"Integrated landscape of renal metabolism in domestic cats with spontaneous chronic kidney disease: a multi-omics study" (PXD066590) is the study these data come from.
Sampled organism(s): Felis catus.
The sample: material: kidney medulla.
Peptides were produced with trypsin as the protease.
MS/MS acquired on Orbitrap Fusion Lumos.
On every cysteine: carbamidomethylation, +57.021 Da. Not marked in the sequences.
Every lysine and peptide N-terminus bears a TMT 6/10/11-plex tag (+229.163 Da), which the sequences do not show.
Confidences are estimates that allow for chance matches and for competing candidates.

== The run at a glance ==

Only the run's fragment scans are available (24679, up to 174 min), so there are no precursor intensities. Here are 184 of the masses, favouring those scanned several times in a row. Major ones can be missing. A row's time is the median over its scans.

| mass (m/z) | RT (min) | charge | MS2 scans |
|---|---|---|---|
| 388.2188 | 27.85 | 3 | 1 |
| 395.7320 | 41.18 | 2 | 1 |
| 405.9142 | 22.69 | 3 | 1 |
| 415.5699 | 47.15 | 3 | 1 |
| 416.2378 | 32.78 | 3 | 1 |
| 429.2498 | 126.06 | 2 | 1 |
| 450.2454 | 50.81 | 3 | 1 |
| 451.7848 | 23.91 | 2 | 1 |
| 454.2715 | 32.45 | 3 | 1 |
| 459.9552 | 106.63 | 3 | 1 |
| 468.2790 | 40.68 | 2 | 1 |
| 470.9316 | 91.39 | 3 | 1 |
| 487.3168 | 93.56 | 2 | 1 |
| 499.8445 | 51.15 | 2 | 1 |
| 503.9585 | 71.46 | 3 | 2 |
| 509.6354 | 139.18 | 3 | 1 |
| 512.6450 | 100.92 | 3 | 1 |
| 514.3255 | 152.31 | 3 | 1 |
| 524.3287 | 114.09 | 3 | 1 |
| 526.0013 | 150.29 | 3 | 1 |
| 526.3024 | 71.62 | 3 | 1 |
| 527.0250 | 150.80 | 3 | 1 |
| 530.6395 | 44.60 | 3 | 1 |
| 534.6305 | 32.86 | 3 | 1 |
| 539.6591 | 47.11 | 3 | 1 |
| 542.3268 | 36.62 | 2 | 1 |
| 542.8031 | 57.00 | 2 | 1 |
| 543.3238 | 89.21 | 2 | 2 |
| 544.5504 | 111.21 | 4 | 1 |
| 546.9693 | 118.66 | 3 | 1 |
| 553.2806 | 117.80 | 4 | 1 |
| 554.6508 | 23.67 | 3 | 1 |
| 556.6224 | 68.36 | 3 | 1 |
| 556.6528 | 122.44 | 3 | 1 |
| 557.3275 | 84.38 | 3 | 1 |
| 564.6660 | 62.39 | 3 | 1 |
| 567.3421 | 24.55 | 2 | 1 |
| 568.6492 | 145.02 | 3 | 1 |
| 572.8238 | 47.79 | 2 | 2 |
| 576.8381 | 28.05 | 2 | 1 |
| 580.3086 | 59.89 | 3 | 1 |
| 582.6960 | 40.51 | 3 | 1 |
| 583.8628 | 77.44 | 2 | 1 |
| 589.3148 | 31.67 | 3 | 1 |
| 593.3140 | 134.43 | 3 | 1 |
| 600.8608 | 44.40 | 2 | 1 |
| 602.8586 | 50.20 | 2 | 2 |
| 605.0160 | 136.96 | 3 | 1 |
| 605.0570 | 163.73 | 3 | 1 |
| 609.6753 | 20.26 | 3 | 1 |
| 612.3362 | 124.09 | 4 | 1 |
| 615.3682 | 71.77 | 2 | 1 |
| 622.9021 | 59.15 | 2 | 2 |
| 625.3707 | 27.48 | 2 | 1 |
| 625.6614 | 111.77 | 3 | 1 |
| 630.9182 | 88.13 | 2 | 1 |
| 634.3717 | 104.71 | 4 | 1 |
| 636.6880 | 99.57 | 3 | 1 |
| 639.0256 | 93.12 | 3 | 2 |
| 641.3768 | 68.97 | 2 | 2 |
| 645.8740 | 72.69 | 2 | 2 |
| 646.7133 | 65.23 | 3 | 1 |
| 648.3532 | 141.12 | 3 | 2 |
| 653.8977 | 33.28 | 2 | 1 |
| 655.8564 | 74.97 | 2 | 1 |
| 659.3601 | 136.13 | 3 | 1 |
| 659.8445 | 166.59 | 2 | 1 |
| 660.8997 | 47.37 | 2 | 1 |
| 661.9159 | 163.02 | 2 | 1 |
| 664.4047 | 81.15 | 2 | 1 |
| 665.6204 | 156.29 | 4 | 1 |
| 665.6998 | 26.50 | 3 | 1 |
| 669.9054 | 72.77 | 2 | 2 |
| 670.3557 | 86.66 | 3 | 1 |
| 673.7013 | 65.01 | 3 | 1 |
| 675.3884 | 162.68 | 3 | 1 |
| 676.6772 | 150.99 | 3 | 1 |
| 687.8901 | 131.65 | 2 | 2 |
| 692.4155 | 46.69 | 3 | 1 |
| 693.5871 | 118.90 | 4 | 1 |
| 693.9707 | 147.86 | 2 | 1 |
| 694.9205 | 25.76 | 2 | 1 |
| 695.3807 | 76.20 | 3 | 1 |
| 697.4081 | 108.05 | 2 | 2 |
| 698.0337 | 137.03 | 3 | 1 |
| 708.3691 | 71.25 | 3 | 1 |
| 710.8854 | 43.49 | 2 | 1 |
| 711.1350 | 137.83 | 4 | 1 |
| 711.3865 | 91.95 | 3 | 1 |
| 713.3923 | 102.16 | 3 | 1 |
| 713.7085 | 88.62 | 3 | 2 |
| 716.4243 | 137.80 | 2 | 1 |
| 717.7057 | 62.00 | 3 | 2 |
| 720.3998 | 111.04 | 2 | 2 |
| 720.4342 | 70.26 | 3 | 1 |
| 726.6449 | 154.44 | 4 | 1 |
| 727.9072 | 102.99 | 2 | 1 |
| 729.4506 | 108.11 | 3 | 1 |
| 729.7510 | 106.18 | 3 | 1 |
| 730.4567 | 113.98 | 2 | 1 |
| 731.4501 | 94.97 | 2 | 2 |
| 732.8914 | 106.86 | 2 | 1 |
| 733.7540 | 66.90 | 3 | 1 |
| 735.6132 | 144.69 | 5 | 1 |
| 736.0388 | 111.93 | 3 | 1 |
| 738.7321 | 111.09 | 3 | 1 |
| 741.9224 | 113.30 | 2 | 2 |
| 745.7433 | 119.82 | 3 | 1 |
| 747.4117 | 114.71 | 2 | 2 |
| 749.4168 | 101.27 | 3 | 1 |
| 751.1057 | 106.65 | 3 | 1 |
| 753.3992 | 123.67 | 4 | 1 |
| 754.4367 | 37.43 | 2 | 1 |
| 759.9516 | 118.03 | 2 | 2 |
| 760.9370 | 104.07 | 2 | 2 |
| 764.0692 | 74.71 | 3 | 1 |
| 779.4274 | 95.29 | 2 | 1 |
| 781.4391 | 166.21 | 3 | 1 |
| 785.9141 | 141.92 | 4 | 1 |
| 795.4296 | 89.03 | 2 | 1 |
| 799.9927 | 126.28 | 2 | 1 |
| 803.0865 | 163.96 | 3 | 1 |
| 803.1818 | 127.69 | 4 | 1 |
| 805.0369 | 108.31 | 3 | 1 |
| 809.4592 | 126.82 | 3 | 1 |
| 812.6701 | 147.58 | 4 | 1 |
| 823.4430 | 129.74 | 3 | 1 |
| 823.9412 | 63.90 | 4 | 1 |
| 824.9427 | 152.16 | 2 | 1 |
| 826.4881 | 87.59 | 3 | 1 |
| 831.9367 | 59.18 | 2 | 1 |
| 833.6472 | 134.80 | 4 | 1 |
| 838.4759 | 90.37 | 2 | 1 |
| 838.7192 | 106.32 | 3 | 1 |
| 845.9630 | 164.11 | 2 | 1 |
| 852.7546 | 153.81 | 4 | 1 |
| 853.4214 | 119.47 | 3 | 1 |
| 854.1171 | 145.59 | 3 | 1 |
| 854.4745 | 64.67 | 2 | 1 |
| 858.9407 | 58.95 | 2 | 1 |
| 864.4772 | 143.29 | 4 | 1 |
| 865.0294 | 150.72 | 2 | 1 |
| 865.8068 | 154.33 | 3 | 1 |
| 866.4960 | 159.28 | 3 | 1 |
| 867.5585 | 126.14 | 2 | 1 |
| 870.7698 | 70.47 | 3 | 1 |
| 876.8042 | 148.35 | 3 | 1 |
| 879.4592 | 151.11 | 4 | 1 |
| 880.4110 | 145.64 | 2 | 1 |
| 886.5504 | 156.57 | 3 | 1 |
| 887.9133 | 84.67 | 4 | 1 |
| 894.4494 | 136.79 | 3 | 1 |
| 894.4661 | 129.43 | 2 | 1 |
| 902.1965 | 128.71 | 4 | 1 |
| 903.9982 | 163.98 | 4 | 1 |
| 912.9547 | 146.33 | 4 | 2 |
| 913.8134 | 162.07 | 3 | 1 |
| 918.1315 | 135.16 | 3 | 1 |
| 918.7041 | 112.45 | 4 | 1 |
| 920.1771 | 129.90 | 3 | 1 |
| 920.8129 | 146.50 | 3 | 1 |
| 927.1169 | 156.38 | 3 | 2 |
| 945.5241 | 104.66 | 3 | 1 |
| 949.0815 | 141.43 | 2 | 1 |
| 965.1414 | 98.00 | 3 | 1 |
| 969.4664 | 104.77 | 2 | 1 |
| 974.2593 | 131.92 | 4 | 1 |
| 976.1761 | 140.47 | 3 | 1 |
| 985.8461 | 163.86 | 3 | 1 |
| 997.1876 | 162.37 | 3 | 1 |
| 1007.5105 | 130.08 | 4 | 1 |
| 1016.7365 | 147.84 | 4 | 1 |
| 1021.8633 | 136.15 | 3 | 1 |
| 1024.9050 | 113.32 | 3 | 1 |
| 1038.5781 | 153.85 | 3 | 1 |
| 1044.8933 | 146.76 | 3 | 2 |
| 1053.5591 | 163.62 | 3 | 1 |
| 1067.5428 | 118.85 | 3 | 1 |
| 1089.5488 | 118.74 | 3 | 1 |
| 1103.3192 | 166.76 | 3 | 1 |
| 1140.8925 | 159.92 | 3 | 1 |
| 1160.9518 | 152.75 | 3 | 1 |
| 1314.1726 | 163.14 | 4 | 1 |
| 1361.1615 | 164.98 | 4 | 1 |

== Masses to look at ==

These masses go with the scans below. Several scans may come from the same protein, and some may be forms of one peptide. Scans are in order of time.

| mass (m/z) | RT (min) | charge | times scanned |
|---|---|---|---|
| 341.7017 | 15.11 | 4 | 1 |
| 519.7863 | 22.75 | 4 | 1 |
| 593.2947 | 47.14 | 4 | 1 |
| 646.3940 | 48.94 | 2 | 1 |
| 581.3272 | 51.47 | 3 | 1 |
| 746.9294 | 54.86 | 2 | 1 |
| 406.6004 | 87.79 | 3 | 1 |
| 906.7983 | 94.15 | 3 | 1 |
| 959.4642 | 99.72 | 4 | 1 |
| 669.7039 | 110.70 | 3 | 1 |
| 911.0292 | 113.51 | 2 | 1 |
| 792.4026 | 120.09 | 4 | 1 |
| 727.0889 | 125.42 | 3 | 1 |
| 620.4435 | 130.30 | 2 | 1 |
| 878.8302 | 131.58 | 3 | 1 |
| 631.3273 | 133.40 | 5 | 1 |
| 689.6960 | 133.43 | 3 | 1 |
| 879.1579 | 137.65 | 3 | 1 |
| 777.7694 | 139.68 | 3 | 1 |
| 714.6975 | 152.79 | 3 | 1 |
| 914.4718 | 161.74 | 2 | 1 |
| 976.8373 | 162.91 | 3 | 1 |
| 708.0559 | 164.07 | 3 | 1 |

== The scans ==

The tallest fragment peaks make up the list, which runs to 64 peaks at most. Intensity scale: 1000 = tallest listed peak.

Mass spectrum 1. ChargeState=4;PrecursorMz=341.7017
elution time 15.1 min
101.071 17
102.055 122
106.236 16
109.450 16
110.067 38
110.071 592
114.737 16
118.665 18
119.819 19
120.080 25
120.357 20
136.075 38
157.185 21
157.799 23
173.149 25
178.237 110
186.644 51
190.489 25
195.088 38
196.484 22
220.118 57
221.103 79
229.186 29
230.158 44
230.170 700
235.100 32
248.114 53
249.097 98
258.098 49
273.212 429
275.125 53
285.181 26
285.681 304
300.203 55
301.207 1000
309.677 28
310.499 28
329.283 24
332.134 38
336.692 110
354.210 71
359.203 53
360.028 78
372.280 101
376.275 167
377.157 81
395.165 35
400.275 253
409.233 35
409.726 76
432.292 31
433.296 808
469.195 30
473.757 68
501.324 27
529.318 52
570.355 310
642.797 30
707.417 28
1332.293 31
Peaks accounted for: 376.275 (y1) | 433.296 (y2) | 570.355 (y3) | 285.681 (y3++) | 707.417 (y4) | 354.210 (y4++) | 301.207 (b1) | 400.275 (b2) | 529.318 (b3) | 409.726 (y5-NH3++) | 473.757 (y6-H2O++) | 273.212 (a1) | 372.280 (a2) | 501.324 (a3) | 195.088 (int. HG) | 275.125 (int. HH) | 377.157 (int. EQH-H2O) | 395.165 (int. EQH) | 101.071 (immonium Q) | 102.055 (immonium E) | 110.071 (immonium H) | 230.170 (whole tag)
Top hit: AVEQHHGK (high)
Protein: Thioredoxin domain-containing protein 17 (TXNDC17, A0ABI8ADY3)

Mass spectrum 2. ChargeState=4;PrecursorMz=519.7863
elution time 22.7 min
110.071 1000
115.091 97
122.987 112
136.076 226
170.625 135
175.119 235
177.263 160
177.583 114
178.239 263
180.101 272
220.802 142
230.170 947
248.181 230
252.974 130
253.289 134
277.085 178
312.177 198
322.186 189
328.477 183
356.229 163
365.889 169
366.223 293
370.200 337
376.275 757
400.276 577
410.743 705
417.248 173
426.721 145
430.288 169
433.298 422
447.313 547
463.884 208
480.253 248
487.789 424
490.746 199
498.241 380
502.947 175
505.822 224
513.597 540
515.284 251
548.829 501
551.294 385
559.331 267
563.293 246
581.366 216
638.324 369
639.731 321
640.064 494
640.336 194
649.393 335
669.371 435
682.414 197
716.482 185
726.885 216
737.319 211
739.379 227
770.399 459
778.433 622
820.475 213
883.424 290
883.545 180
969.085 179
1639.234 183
Peaks accounted for: 175.119 (y1) | 322.186 (y2) | 480.253 (y4) | 551.294 (y5) | 638.324 (y6) | 883.424 (y9) | 490.746 (y10++) | 726.885 (y12++) | 770.399 (y13++) | 400.276 (b2) | 370.200 (b5++) | 548.829 (b6++) | 366.223 (b6+++) | 515.284 (precursor-H2O++++) | 110.071 (immonium H) | 230.170 (whole tag)
Top hit: VAHSDKPGSTSAASFR (high)
Protein: Vesicle-associated membrane protein-associated protein A (VAPA, A0ABI7WAU4)

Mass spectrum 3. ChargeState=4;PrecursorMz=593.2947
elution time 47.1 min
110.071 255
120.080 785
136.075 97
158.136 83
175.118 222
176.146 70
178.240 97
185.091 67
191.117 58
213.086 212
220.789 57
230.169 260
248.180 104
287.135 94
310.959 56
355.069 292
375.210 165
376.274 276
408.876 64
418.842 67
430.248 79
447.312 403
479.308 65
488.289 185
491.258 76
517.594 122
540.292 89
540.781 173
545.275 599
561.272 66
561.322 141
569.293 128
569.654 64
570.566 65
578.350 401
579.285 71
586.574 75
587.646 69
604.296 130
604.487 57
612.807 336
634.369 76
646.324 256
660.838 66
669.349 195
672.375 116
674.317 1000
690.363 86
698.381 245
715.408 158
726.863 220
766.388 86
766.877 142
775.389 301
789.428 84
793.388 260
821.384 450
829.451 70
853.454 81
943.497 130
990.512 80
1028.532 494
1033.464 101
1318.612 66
Peaks accounted for: 376.274 (y1) | 447.312 (y2) | 578.350 (y3) | 715.408 (y4) | 829.451 (y5) | 943.497 (y6) | 540.781 (y7++) | 569.293 (y8++) | 612.807 (y9++) | 408.876 (y9+++) | 669.349 (y10++) | 726.863 (y11++) | 775.389 (y12++) | 430.248 (b2) | 545.275 (b3) | 674.317 (b4) | 821.384 (b5) | 1033.464 (b7) | 561.322 (y3-NH3) | 698.381 (y4-NH3) | 604.296 (y9-NH3++) | 660.838 (y10-NH3++) | 766.388 (y12-H2O++) | 766.877 (y12-NH3++) | 646.324 (a4) | 793.388 (a5) | 185.091 (int. PD-CO) | 213.086 (int. PD) | 110.071 (immonium H) | 120.080 (immonium F) | 230.169 (whole tag)
Top hit: AEDEFPDLSGHNNHMAK (high)
Protein: Creatine kinase B-type (CKB, A0ABI7XBY7)

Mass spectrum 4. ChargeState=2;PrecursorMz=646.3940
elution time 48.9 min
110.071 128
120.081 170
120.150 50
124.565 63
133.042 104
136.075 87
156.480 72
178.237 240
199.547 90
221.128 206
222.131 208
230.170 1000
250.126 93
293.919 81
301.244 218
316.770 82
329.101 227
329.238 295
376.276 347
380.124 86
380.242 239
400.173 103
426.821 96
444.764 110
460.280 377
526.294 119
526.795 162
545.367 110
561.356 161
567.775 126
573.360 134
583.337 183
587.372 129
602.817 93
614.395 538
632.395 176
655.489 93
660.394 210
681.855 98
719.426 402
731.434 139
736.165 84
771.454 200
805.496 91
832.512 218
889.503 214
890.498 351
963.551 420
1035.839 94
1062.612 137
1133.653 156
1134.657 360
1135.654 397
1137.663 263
Peaks accounted for: 376.276 (y1) | 561.356 (y3) | 632.395 (y4) | 719.426 (y5) | 832.512 (y6) | 963.551 (y7) | 329.238 (b1) | 460.280 (b2) | 573.360 (b3) | 660.394 (b4) | 731.434 (b5) | 301.244 (a1) | 545.367 (a3) | 230.170 (whole tag)
Top hit: VMLSAGQK (high)
Protein: Tensin 1 (TNS1, A0ABI7Y9K7)

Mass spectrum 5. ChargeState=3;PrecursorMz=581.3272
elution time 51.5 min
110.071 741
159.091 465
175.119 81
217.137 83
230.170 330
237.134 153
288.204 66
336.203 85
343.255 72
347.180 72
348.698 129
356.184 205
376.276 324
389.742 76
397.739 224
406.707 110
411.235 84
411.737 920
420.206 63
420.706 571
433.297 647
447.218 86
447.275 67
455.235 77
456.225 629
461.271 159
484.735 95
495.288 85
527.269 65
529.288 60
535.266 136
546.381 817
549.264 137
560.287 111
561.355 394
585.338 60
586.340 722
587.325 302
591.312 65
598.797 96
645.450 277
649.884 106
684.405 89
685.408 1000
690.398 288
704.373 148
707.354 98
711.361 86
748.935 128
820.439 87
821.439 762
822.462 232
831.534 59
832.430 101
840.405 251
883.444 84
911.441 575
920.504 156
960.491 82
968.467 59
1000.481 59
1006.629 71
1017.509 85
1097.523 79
Peaks accounted for: 376.276 (y1) | 433.297 (y2) | 546.381 (y3) | 645.450 (y4) | 831.534 (y5) | 495.288 (b2) | 711.361 (b4) | 356.184 (b4++) | 840.405 (b5) | 420.706 (b5++) | 911.441 (b6) | 456.225 (b6++) | 1097.523 (b7) | 549.264 (b7++) | 598.797 (b8++) | 347.180 (b4-H2O++) | 447.218 (b6-H2O++) | 883.444 (a6) | 110.071 (immonium H) | 159.091 (immonium W) | 230.170 (whole tag)
Top hit: QHSEEAWVIGK (high)
Protein: Trifunctional purine biosynthetic protein adenosine-3 (GART, A0ABI7YY15)

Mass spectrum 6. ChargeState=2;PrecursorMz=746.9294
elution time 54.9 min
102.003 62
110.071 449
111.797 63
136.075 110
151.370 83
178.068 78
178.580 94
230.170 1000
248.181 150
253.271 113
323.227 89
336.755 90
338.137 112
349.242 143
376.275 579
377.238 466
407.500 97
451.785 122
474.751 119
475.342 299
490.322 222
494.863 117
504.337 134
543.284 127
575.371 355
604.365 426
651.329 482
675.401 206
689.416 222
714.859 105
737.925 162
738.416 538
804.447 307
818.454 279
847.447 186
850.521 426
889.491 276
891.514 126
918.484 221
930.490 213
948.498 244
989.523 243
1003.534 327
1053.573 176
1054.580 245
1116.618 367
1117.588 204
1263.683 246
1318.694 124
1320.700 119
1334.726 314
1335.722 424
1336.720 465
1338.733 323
Peaks accounted for: 376.275 (y1) | 504.337 (y2) | 575.371 (y3) | 689.416 (y4) | 818.454 (y5) | 889.491 (y6) | 1003.534 (y7) | 1116.618 (y8) | 377.238 (b1) | 490.322 (b2) | 604.365 (b3) | 675.401 (b4) | 804.447 (b5) | 918.484 (b6) | 989.523 (b7) | 1117.588 (b8) | 349.242 (a1) | 737.925 (precursor-H2O++) | 738.416 (precursor-NH3++) | 230.170 (whole tag)
Top hit: FLNAENAQK (high)
Protein: RanBD1 domain-containing protein (RANBP1, A0ABI7Z8W5)

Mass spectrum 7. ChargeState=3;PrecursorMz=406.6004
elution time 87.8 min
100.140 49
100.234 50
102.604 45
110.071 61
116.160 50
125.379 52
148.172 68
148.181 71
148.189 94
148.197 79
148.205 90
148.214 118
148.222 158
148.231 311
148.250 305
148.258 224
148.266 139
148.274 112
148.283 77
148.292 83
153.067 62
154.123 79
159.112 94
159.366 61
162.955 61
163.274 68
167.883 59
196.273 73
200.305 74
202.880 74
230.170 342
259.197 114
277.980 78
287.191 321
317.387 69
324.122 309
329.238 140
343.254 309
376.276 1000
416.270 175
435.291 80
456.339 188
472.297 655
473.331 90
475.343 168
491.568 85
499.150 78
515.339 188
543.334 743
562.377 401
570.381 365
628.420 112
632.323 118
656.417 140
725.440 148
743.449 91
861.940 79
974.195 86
Peaks accounted for: 376.276 (y1) | 475.343 (y2) | 562.377 (y3) | 343.254 (b1) | 472.297 (b2) | 543.334 (b3) | 656.417 (b4) | 743.449 (b5) | 725.440 (b5-H2O) | 515.339 (a3) | 628.420 (a4) | 230.170 (whole tag)
Top hit: LEALSVK (high)
Protein: RanBD1 domain-containing protein (RANBP1, A0ABI7Z8W5)

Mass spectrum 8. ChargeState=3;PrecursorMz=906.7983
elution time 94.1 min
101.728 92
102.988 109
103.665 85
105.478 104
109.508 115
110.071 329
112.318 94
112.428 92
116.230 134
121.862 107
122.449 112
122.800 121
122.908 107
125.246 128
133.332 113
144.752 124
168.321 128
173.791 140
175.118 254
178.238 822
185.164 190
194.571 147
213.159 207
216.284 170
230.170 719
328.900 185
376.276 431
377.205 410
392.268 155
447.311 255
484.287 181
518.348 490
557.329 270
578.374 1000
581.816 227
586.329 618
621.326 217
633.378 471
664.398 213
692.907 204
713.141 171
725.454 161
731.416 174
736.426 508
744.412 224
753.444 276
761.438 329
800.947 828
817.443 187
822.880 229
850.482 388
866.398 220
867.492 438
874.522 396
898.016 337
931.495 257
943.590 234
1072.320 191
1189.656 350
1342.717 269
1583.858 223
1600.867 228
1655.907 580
Peaks accounted for: 376.276 (y1) | 447.311 (y2) | 518.348 (y3) | 633.378 (y4) | 761.438 (y5) | 874.522 (y6) | 1189.656 (y9) | 377.205 (b1) | 621.326 (b3) | 817.443 (b5) | 931.495 (b6) | 822.880 (b13++) | 866.398 (b14++) | 744.412 (y5-NH3) | 586.329 (y9-H2O++) | 557.329 (b3-CH4SO) | 753.444 (b5-CH4SO) | 867.492 (b6-CH4SO) | 110.071 (immonium H) | 230.170 (whole tag)
Top hit: M[Oxidation]PFPVNHGTSSEDSLLQDAAK (high)
Protein: Ubiquitin carboxyl-terminal hydrolase (UCHL1, A0ABI7ZPN9)

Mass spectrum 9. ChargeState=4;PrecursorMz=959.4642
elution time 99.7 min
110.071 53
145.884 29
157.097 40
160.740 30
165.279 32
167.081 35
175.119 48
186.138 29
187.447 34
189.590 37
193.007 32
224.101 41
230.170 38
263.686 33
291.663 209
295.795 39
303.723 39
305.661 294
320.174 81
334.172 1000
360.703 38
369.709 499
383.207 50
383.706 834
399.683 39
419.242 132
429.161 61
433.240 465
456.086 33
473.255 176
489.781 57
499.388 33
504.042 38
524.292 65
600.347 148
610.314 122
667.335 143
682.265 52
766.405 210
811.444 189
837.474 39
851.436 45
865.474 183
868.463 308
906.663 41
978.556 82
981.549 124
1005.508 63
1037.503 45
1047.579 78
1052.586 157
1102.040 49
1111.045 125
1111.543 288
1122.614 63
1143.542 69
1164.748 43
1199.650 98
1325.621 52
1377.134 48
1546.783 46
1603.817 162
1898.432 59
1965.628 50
Peaks accounted for: 175.119 (y1) | 600.347 (y5) | 811.444 (y7) | 868.463 (y8) | 981.549 (y9) | 1052.586 (y10) | 1199.650 (y11) | 1603.817 (y15) | 473.255 (b2) | 610.314 (b3) | 305.661 (b3++) | 667.335 (b4) | 334.172 (b4++) | 766.405 (b5) | 383.706 (b5++) | 865.474 (b6) | 433.240 (b6++) | 978.556 (b7) | 489.781 (b7++) | 1122.614 (b9) | 851.436 (y8-NH3) | 1047.579 (b8-H2O) | 524.292 (b8-H2O++) | 837.474 (a6) | 157.097 (int. GV) | 429.161 (int. PSED) | 110.071 (immonium H) | 230.170 (whole tag)
Top hit: QDHGVVISGPSEDPDM[Oxidation]AGGHGPYSFALGPNPTVQR (fairly high)
Protein: Cadherin domain-containing protein (CDH16, A0ABI7W4K3)

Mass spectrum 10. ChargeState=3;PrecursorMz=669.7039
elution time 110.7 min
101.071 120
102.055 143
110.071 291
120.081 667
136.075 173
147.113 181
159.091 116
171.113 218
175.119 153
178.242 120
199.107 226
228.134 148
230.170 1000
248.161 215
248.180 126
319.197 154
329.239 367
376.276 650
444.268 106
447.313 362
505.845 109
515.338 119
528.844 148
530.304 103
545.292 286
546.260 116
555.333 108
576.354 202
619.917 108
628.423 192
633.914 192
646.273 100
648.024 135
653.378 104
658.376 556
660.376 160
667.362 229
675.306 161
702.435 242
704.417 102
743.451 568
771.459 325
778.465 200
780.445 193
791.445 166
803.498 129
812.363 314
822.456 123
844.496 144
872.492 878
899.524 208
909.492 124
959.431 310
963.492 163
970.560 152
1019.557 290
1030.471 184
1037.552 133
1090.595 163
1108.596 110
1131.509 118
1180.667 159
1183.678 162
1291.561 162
Peaks accounted for: 175.119 (y1) | 530.304 (y4) | 667.362 (y5) | 780.445 (y6) | 909.492 (y7) | 1037.552 (y8) | 1108.596 (y9) | 545.292 (b2) | 658.376 (b3) | 771.459 (b4) | 899.524 (b5) | 970.560 (b6) | 101.071 (immonium Q) | 102.055 (immonium E) | 110.071 (immonium H) | 159.091 (immonium W) | 230.170 (whole tag)
Top hit: WELIQAQELHNQLR (high)
Protein: Spectrin repeat containing nuclear envelope protein 2 (SYNE2, A0ABI7ZZI7)

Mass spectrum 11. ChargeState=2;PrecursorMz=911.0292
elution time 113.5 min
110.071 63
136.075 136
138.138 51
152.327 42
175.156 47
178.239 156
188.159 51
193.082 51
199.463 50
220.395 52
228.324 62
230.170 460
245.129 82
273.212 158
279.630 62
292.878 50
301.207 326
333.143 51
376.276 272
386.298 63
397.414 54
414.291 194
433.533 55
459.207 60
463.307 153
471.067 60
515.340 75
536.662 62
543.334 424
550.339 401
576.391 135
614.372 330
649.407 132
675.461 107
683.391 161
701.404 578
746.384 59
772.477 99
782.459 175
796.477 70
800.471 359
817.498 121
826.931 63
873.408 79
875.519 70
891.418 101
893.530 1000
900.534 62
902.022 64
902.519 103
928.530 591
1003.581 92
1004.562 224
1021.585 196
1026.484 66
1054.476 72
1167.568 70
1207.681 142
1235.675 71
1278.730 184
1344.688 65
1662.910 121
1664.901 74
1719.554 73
Peaks accounted for: 376.276 (y1) | 463.307 (y2) | 550.339 (y3) | 649.407 (y4) | 796.477 (y5) | 893.530 (y6) | 1021.585 (y7) | 1207.681 (y9) | 1278.730 (y10) | 301.207 (b1) | 414.291 (b2) | 543.334 (b3) | 614.372 (b4) | 701.404 (b5) | 800.471 (b6) | 928.530 (b7) | 875.519 (y6-H2O) | 1003.581 (y7-H2O) | 1004.562 (y7-NH3) | 683.391 (b5-H2O) | 782.459 (b6-H2O) | 273.212 (a1) | 386.298 (a2) | 515.340 (a3) | 772.477 (a6) | 900.534 (a7) | 902.022 (precursor-H2O++) | 902.519 (precursor-NH3++) | 245.129 (int. PF) | 230.170 (whole tag)
Top hit: ALEASVQPFVSSK (high)
Protein: Enoyl-[acyl-carrier-protein] reductase, mitochondrial (MECR, A0ABI8A2H0)

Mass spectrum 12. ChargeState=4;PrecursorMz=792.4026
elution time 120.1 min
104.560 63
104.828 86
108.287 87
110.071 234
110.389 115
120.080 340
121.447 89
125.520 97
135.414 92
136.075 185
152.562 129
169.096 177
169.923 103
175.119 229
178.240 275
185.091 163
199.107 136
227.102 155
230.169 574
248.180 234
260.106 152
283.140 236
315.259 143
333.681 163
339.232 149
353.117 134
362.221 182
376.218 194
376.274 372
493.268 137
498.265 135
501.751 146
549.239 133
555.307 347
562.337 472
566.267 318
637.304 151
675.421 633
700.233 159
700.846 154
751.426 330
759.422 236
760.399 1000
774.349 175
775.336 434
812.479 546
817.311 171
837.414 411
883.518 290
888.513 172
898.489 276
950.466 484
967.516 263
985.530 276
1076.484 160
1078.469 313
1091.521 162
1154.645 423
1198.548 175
Peaks accounted for: 376.274 (y1) | 562.337 (y3) | 675.421 (y4) | 812.479 (y5) | 883.518 (y6) | 700.846 (y10++) | 837.414 (y13++) | 950.466 (y15++) | 1091.521 (y18++) | 555.307 (b3) | 751.426 (b5) | 376.218 (b5++) | 898.489 (b6) | 985.530 (b7) | 493.268 (b7++) | 967.516 (b7-H2O) | 339.232 (a1) | 169.096 (int. PA) | 185.091 (int. SP) | 199.107 (int. PE-CO) | 227.102 (int. PE) | 283.140 (int. PAN) | 110.071 (immonium H) | 120.080 (immonium F) | 230.169 (whole tag)
Top hit: HTSPVFSPANPESSVEDCLAHLGEK (high)
Protein: Bcl-2 Bcl-2 homology region 1-3 domain-containing protein (BCL2L13, A0ABI7YY40)

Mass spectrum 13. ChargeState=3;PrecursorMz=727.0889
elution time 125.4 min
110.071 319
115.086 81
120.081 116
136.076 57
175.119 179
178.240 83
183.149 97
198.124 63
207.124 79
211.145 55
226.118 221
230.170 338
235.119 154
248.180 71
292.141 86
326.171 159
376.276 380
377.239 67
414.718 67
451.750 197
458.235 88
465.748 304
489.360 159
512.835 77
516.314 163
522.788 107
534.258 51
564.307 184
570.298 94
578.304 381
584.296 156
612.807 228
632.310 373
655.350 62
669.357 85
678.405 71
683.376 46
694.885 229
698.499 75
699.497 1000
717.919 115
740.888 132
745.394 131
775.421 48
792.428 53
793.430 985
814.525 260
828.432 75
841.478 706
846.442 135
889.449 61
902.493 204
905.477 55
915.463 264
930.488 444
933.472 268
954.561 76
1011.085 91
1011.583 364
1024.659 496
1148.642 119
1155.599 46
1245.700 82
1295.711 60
Peaks accounted for: 376.276 (y1) | 489.360 (y2) | 699.497 (y4) | 814.525 (y5) | 1024.659 (y7) | 512.835 (y7++) | 377.239 (b1) | 678.405 (b4) | 793.430 (b5) | 930.488 (b6) | 465.748 (b6++) | 1155.599 (b8) | 578.304 (b8++) | 683.376 (b10++) | 740.888 (b11++) | 902.493 (b14++) | 775.421 (b5-H2O) | 183.149 (int. PI-CO) | 198.124 (int. PQ-CO) | 207.124 (int. HP-CO) | 211.145 (int. PI) | 226.118 (int. PQ) | 235.119 (int. HP) | 326.171 (int. PID) | 110.071 (immonium H) | 120.081 (immonium F) | 230.170 (whole tag)
Top hit: FTISDHPQPIDPLLK (high)
Protein: TATA-binding protein interacting (TIP20) domain-containing protein (CAND1, A0ABI7XIP5)

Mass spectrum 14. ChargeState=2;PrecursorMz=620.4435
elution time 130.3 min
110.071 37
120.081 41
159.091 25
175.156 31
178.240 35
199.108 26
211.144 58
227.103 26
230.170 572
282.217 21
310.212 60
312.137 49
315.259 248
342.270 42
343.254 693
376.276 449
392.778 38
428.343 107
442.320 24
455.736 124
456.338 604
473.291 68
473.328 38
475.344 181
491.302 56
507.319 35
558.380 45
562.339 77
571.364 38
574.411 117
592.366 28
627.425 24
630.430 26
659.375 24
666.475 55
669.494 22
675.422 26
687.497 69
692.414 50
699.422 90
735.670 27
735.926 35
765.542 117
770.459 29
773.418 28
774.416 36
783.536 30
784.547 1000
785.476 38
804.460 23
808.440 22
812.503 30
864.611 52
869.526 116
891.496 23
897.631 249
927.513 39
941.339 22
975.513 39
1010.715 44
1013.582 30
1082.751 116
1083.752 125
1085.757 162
Peaks accounted for: 376.276 (y1) | 475.344 (y2) | 574.411 (y3) | 687.497 (y4) | 784.547 (y5) | 392.778 (y5++) | 897.631 (y6) | 343.254 (b1) | 456.338 (b2) | 666.475 (b4) | 765.542 (b5) | 864.611 (b6) | 315.259 (a1) | 428.343 (a2) | 211.144 (int. IP) | 310.212 (int. PLV) | 230.170 (whole tag)
Top hit: IIPLVVK (high)
Protein: TATA-binding protein interacting (TIP20) domain-containing protein (CAND1, A0ABI7XIP5)

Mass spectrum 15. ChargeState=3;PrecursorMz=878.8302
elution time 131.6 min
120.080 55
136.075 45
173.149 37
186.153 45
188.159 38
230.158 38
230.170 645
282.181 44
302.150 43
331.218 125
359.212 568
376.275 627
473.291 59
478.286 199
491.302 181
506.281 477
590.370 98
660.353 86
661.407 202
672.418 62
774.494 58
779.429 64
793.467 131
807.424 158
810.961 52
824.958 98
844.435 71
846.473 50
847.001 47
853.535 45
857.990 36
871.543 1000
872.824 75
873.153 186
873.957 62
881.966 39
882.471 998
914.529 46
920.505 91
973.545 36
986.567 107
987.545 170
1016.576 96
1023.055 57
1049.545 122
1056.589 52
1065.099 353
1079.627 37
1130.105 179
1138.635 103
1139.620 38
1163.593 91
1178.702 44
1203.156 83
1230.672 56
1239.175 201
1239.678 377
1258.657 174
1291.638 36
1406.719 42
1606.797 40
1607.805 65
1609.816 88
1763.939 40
Peaks accounted for: 376.275 (y1) | 491.302 (y2) | 590.370 (y3) | 661.407 (y4) | 774.494 (y5) | 871.543 (y6) | 986.567 (y7) | 672.418 (y8++) | 793.467 (y10++) | 857.990 (y11++) | 914.529 (y12++) | 1016.576 (y14++) | 1065.099 (y15++) | 1138.635 (y16++) | 359.212 (b1) | 506.281 (b2) | 660.353 (b4) | 807.424 (b5) | 920.505 (b6) | 1049.545 (b7) | 1163.593 (b8) | 824.958 (b10++) | 1763.939 (b11) | 882.471 (b11++) | 987.545 (b13++) | 1023.055 (b14++) | 1130.105 (b16++) | 473.291 (y2-H2O) | 853.535 (y6-H2O) | 1056.589 (y15-NH3++) | 873.957 (b11-NH3++) | 331.218 (a1) | 478.286 (a2) | 779.429 (a5) | 872.824 (precursor-H2O+++) | 873.153 (precursor-NH3+++) | 282.181 (int. PLA) | 302.150 (int. FPG) | 120.080 (immonium F) | 230.170 (whole tag)
Top hit: EFPGFLENQKDPLAVDK (high)
Protein: Protein S100-A10 (A0ABI7ZF33)

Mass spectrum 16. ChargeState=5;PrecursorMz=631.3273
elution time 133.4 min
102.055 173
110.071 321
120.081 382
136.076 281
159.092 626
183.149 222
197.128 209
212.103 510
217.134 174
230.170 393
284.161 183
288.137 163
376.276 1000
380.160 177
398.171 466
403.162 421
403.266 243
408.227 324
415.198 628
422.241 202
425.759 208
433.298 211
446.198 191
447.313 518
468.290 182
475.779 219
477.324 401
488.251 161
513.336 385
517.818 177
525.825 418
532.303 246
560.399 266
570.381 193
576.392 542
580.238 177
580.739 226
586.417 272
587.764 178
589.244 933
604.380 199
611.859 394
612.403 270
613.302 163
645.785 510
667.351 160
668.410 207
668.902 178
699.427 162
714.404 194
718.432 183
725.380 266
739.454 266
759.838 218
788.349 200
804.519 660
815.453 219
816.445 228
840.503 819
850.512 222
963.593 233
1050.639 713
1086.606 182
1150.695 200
Peaks accounted for: 376.276 (y1) | 513.336 (y2) | 612.403 (y3) | 850.512 (y5) | 425.759 (y5++) | 963.593 (y6) | 517.818 (y7++) | 611.859 (y9++) | 668.410 (y10++) | 613.302 (b3) | 446.198 (b5++) | 589.244 (b8++) | 645.785 (b9++) | 759.838 (b11++) | 788.349 (b12++) | 580.238 (b8-H2O++) | 102.055 (immonium E) | 110.071 (immonium H) | 136.076 (immonium Y) | 230.170 (whole tag) | 580.739 (b8-H2O++ M+1)
Top hit: MHDYDGNN[Deamidated]LLDGLELSTAITHVHK (low); MHDYDGN[Deamidated]NLLDGLELSTAITHVHK (low)
Positional isomers that this scan does not fully resolve.
Protein: Multiple coagulation factor deficiency 2, ER cargo receptor complex subunit (A0ABI7X503)

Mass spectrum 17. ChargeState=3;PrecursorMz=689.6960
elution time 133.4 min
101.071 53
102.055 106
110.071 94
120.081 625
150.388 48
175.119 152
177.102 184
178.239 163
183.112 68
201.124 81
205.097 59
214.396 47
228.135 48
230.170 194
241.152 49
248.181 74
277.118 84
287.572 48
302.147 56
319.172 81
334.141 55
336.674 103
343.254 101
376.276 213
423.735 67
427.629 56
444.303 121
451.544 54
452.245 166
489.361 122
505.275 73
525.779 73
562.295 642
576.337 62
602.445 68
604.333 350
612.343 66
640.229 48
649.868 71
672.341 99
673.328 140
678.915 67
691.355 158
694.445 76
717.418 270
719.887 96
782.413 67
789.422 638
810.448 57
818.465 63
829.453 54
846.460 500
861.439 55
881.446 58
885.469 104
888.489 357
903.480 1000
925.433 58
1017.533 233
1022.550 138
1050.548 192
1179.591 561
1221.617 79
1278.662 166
Peaks accounted for: 175.119 (y1) | 319.172 (y3) | 505.275 (y5) | 562.295 (y6) | 789.422 (y8) | 888.489 (y9) | 1017.533 (y10) | 1221.617 (y12) | 343.254 (b1) | 444.303 (b2) | 604.333 (b3) | 717.418 (b4) | 846.460 (b5) | 903.480 (b6) | 1050.548 (b7) | 1179.591 (b8) | 1278.662 (b9) | 302.147 (y3-NH3) | 672.341 (y7-H2O) | 673.328 (y7-NH3) | 336.674 (y7-H2O++) | 885.469 (b6-H2O) | 576.337 (a3) | 818.465 (a5) | 1022.550 (a7) | 177.102 (int. GF-CO) | 205.097 (int. GF) | 228.135 (int. VQ) | 277.118 (int. FE) | 334.141 (int. EGF) | 101.071 (immonium Q) | 102.055 (immonium E) | 120.081 (immonium F) | 230.170 (whole tag)
Top hit: ITCLEGFEVVQGSVGSR (high)
Protein: Complement C1s (C1S, A0ABI7YR20)

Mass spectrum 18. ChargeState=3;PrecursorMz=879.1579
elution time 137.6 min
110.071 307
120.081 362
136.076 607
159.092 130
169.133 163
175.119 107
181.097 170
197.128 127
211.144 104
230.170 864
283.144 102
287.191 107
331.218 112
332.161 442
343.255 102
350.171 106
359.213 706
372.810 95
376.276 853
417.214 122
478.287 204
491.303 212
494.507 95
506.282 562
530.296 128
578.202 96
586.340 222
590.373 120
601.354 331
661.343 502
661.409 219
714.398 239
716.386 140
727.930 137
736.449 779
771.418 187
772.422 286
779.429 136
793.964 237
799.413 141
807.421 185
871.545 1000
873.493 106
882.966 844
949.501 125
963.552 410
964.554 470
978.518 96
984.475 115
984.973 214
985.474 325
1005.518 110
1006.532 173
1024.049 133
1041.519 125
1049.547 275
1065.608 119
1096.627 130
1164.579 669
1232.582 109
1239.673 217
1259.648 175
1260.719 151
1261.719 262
Compared with scan 15, the neutral mass is about 0.98 Da heavier. The peaks in common include scan 15's b2, b5, b7, y1, y2, y3, y4 and y6. Shifted by that mass, divided by the ion's charge: that scan's b8 to 1164.579, b11++ to 882.966, y10++ to 793.964.
Peaks accounted for: 376.276 (y1) | 491.303 (y2) | 590.373 (y3) | 661.409 (y4) | 871.545 (y6) | 736.449 (y9++) | 793.964 (y10++) | 359.213 (b1) | 506.282 (b2) | 807.421 (b5) | 1049.547 (b7) | 1164.579 (b8) | 882.966 (b11++) | 727.930 (y9-NH3++) | 331.218 (a1) | 478.287 (a2) | 779.429 (a5) | 211.144 (int. PL) | 601.354 (int. N[Deamidated]QK) | 120.081 (immonium F) | 230.170 (whole tag)
Top hit: EFPGFLEN[Deamidated]QKDPLAVDK (high)
Protein: Protein S100-A10 (A0ABI7ZF33)

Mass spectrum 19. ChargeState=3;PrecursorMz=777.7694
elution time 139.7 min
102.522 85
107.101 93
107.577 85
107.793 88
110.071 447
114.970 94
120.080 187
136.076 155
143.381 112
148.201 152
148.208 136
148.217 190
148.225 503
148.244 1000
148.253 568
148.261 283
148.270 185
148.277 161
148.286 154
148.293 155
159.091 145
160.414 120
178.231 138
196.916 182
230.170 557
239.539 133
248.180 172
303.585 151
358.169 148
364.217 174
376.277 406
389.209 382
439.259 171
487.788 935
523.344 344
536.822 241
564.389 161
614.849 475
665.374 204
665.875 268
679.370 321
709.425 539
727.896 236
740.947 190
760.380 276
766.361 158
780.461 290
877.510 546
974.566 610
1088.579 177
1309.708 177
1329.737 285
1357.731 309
Peaks accounted for: 376.277 (y1) | 523.344 (y2) | 709.425 (y3) | 780.461 (y4) | 877.510 (y5) | 439.259 (y5++) | 974.566 (y6) | 487.788 (y6++) | 389.209 (b4++) | 614.849 (b8++) | 1357.731 (b9) | 679.370 (b9++) | 727.896 (b10++) | 760.380 (b4-NH3) | 1329.737 (a9) | 120.080 (immonium F) | 159.091 (immonium W) | 230.170 (whole tag)
Top hit: EFRDPLLQEPPAWFK (high)
Protein: EXPERA domain-containing protein (RSPH9, A0ABI8A412)

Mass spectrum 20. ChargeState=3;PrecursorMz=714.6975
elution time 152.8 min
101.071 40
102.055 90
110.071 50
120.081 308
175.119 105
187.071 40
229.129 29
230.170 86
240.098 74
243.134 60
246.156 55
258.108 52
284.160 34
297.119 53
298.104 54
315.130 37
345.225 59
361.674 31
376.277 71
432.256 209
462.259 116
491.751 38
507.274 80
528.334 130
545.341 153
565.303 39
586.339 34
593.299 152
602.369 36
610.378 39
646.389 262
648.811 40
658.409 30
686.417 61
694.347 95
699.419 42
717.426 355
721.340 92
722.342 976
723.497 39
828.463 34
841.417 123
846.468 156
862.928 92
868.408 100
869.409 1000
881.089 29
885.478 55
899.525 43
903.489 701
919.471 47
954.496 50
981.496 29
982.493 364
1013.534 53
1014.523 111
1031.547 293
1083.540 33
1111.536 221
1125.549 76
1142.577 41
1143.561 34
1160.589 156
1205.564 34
Peaks accounted for: 175.119 (y1) | 246.156 (y2) | 345.225 (y3) | 432.256 (y4) | 545.341 (y5) | 646.389 (y6) | 717.426 (y7) | 846.468 (y8) | 903.489 (y9) | 1031.547 (y10) | 1160.589 (y11) | 462.259 (b2) | 593.299 (b3) | 722.342 (b4) | 869.409 (b5) | 982.493 (b6) | 1111.536 (b7) | 229.129 (y2-NH3) | 699.419 (y7-H2O) | 828.463 (y8-H2O) | 885.478 (y9-H2O) | 1013.534 (y10-H2O) | 1014.523 (y10-NH3) | 507.274 (y10-H2O++) | 1142.577 (y11-H2O) | 1143.561 (y11-NH3) | 565.303 (a3) | 694.347 (a4) | 841.417 (a5) | 954.496 (a6) | 1083.540 (a7) | 187.071 (int. GE) | 240.098 (int. EQ-H2O) | 243.134 (int. LE) | 258.108 (int. EQ) | 297.119 (int. EQG-H2O) | 315.130 (int. EQG) | 101.071 (immonium Q) | 102.055 (immonium E) | 120.081 (immonium F) | 230.170 (whole tag)
Top hit: TMMEFLEQGEATLSVAR (high)
Protein: Fumarylacetoacetase-like C-terminal domain-containing protein (FAHD2A, A0ABI7Y0I2)

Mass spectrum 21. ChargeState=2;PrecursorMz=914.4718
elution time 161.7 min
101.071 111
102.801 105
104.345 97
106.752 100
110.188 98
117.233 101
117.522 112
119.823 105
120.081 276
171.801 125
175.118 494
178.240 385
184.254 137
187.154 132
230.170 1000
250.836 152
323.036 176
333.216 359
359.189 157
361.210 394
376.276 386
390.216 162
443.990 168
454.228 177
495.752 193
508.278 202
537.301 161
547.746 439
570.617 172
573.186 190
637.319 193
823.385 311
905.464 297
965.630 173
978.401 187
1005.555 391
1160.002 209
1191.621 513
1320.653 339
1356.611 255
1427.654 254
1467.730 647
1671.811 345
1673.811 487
Peaks accounted for: 175.118 (y1) | 1005.555 (y9) | 1191.621 (y11) | 1320.653 (y12) | 1467.730 (y13) | 361.210 (b1) | 508.278 (b2) | 637.319 (b3) | 823.385 (b5) | 1356.611 (b10) | 1427.654 (b11) | 333.216 (a1) | 905.464 (precursor-H2O++) | 120.081 (immonium F) | 230.170 (whole tag)
Top hit: MFEGEMASLMAILR (high)
Protein: protein-ribulosamine 3-kinase (FN3KRP, A0ABI7WIG1)

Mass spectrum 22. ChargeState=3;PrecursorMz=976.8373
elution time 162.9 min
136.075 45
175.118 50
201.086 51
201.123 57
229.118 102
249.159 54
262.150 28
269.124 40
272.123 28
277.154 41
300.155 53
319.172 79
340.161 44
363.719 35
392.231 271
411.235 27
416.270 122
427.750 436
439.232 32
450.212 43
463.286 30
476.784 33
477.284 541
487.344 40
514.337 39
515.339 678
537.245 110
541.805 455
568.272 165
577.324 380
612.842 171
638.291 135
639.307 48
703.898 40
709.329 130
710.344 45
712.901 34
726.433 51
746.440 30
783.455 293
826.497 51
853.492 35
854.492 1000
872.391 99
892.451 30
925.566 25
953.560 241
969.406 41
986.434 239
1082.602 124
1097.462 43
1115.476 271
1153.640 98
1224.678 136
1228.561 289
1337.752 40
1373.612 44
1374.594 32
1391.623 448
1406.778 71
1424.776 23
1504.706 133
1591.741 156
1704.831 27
Peaks accounted for: 175.118 (y1) | 262.150 (y2) | 319.172 (y3) | 450.212 (y4) | 537.245 (y5) | 269.124 (y5++) | 638.291 (y6) | 709.329 (y7) | 872.391 (y8) | 986.434 (y9) | 1115.476 (y10) | 1228.561 (y11) | 1391.623 (y12) | 1504.706 (y13) | 1591.741 (y14) | 1704.831 (y15) | 416.270 (b2) | 515.339 (b3) | 726.433 (b6) | 783.455 (b7) | 854.492 (b8) | 953.560 (b9) | 1082.602 (b10) | 1153.640 (b11) | 1224.678 (b12) | 1337.752 (b13) | 969.406 (y9-NH3) | 1097.462 (y10-H2O) | 1373.612 (y12-H2O) | 1374.594 (y12-NH3) | 1406.778 (b14-H2O) | 487.344 (a3) | 826.497 (a8) | 925.566 (a9) | 201.086 (int. EA) | 201.123 (int. LS) | 229.118 (int. VE) | 249.159 (int. IY-CO) | 272.123 (int. EAA) | 277.154 (int. IY) | 300.155 (int. AVE) | 340.161 (int. PGGGA) | 439.232 (int. PGGGAV) | 136.075 (immonium Y)
Top hit: SVVPGGGAVEAALSIYLENYATSMGSR (high)
Protein: T-complex protein 1 subunit alpha (TCP1, A0ABI7Z4U7)

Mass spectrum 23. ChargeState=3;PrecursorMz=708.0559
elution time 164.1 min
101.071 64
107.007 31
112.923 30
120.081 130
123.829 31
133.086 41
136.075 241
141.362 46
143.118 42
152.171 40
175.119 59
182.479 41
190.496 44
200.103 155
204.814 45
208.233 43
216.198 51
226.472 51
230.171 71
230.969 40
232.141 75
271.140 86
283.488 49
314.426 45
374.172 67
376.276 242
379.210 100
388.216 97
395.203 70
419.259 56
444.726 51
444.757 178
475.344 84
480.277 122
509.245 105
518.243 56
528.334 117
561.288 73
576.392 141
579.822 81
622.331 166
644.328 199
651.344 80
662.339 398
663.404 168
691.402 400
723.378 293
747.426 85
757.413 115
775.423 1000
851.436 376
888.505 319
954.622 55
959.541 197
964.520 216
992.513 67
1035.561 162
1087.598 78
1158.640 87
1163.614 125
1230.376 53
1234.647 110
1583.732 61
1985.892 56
Peaks accounted for: 175.119 (y1) | 232.141 (y2) | 395.203 (y3) | 509.245 (y4) | 622.331 (y5) | 723.378 (y6) | 851.436 (y7) | 964.520 (y8) | 1035.561 (y9) | 1163.614 (y10) | 1234.647 (y11) | 561.288 (b3) | 662.339 (b4) | 775.423 (b5) | 888.505 (b6) | 959.541 (b7) | 1087.598 (b8) | 1158.640 (b9) | 644.328 (b4-H2O) | 757.413 (b5-H2O) | 747.426 (a5) | 200.103 (int. AQ) | 271.140 (int. AQA) | 101.071 (immonium Q) | 136.075 (immonium Y) | 230.171 (whole tag)
Top hit: EMATLIAQALQTINYGR (high)
Protein: Inositol-1-monophosphatase (IMPA2, A0ABI7WB41)

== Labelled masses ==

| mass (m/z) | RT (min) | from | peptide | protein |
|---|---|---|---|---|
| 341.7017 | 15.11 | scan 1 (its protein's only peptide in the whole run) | AVEQHHGK | TXNDC17 (rests on one peptide) |
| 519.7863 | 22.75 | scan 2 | VAHSDKPGSTSAASFR | VAPA |
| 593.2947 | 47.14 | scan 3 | AEDEFPDLSGHNNHMAK | CKB |
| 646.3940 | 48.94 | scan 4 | VMLSAGQK | TNS1 |
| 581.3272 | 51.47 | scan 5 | QHSEEAWVIGK | GART |
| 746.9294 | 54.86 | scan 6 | FLNAENAQK | RANBP1 |
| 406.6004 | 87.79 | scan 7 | LEALSVK | RANBP1 |
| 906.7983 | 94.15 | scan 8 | M[Oxidation]PFPVNHGTSSEDSLLQDAAK | UCHL1 |
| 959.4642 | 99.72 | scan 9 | QDHGVVISGPSEDPDM[Oxidation]AGGHGPYSFALGPNPTVQR | CDH16 |
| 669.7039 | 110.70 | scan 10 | WELIQAQELHNQLR | SYNE2 |
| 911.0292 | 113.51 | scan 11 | ALEASVQPFVSSK | MECR |
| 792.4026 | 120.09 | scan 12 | HTSPVFSPANPESSVEDCLAHLGEK | BCL2L13 |
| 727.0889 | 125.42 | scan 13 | FTISDHPQPIDPLLK | CAND1 |
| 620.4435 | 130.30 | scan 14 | IIPLVVK | CAND1 |
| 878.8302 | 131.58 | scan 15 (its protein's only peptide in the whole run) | EFPGFLENQKDPLAVDK | Protein S100-A10 (A0ABI7ZF33) (rests on one peptide) |
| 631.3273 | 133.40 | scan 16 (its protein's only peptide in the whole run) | MHDYDGNN[Deamidated]LLDGLELSTAITHVHK (site uncertain) | Multiple coagulation factor deficiency 2, ER cargo receptor complex subunit (A0ABI7X503) (rests on one peptide) |
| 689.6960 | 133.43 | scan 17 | ITCLEGFEVVQGSVGSR | C1S |
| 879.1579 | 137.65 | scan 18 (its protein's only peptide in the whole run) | EFPGFLEN[Deamidated]QKDPLAVDK | Protein S100-A10 (A0ABI7ZF33) (rests on one peptide) |
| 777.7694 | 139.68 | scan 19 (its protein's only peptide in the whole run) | EFRDPLLQEPPAWFK | RSPH9 (rests on one peptide) |
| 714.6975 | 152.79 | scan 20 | TMMEFLEQGEATLSVAR | FAHD2A |
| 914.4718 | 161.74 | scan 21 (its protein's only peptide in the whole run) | MFEGEMASLMAILR | FN3KRP (rests on one peptide) |
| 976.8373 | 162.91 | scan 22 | SVVPGGGAVEAALSIYLENYATSMGSR | TCP1 |
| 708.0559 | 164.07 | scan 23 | EMATLIAQALQTINYGR | IMPA2 |

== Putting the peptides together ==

- Scans 6 and 7: 2 peptides of RanBD1 domain-containing protein (RANBP1, A0ABI7Z8W5). These scans cover residues 142-150 and 184-190 of its 202 residues.
- Scans 13 and 14: 2 peptides of TATA-binding protein interacting (TIP20) domain-containing protein (CAND1, A0ABI7XIP5). These scans cover residues 256-262 and 991-1005 of its 1230 residues.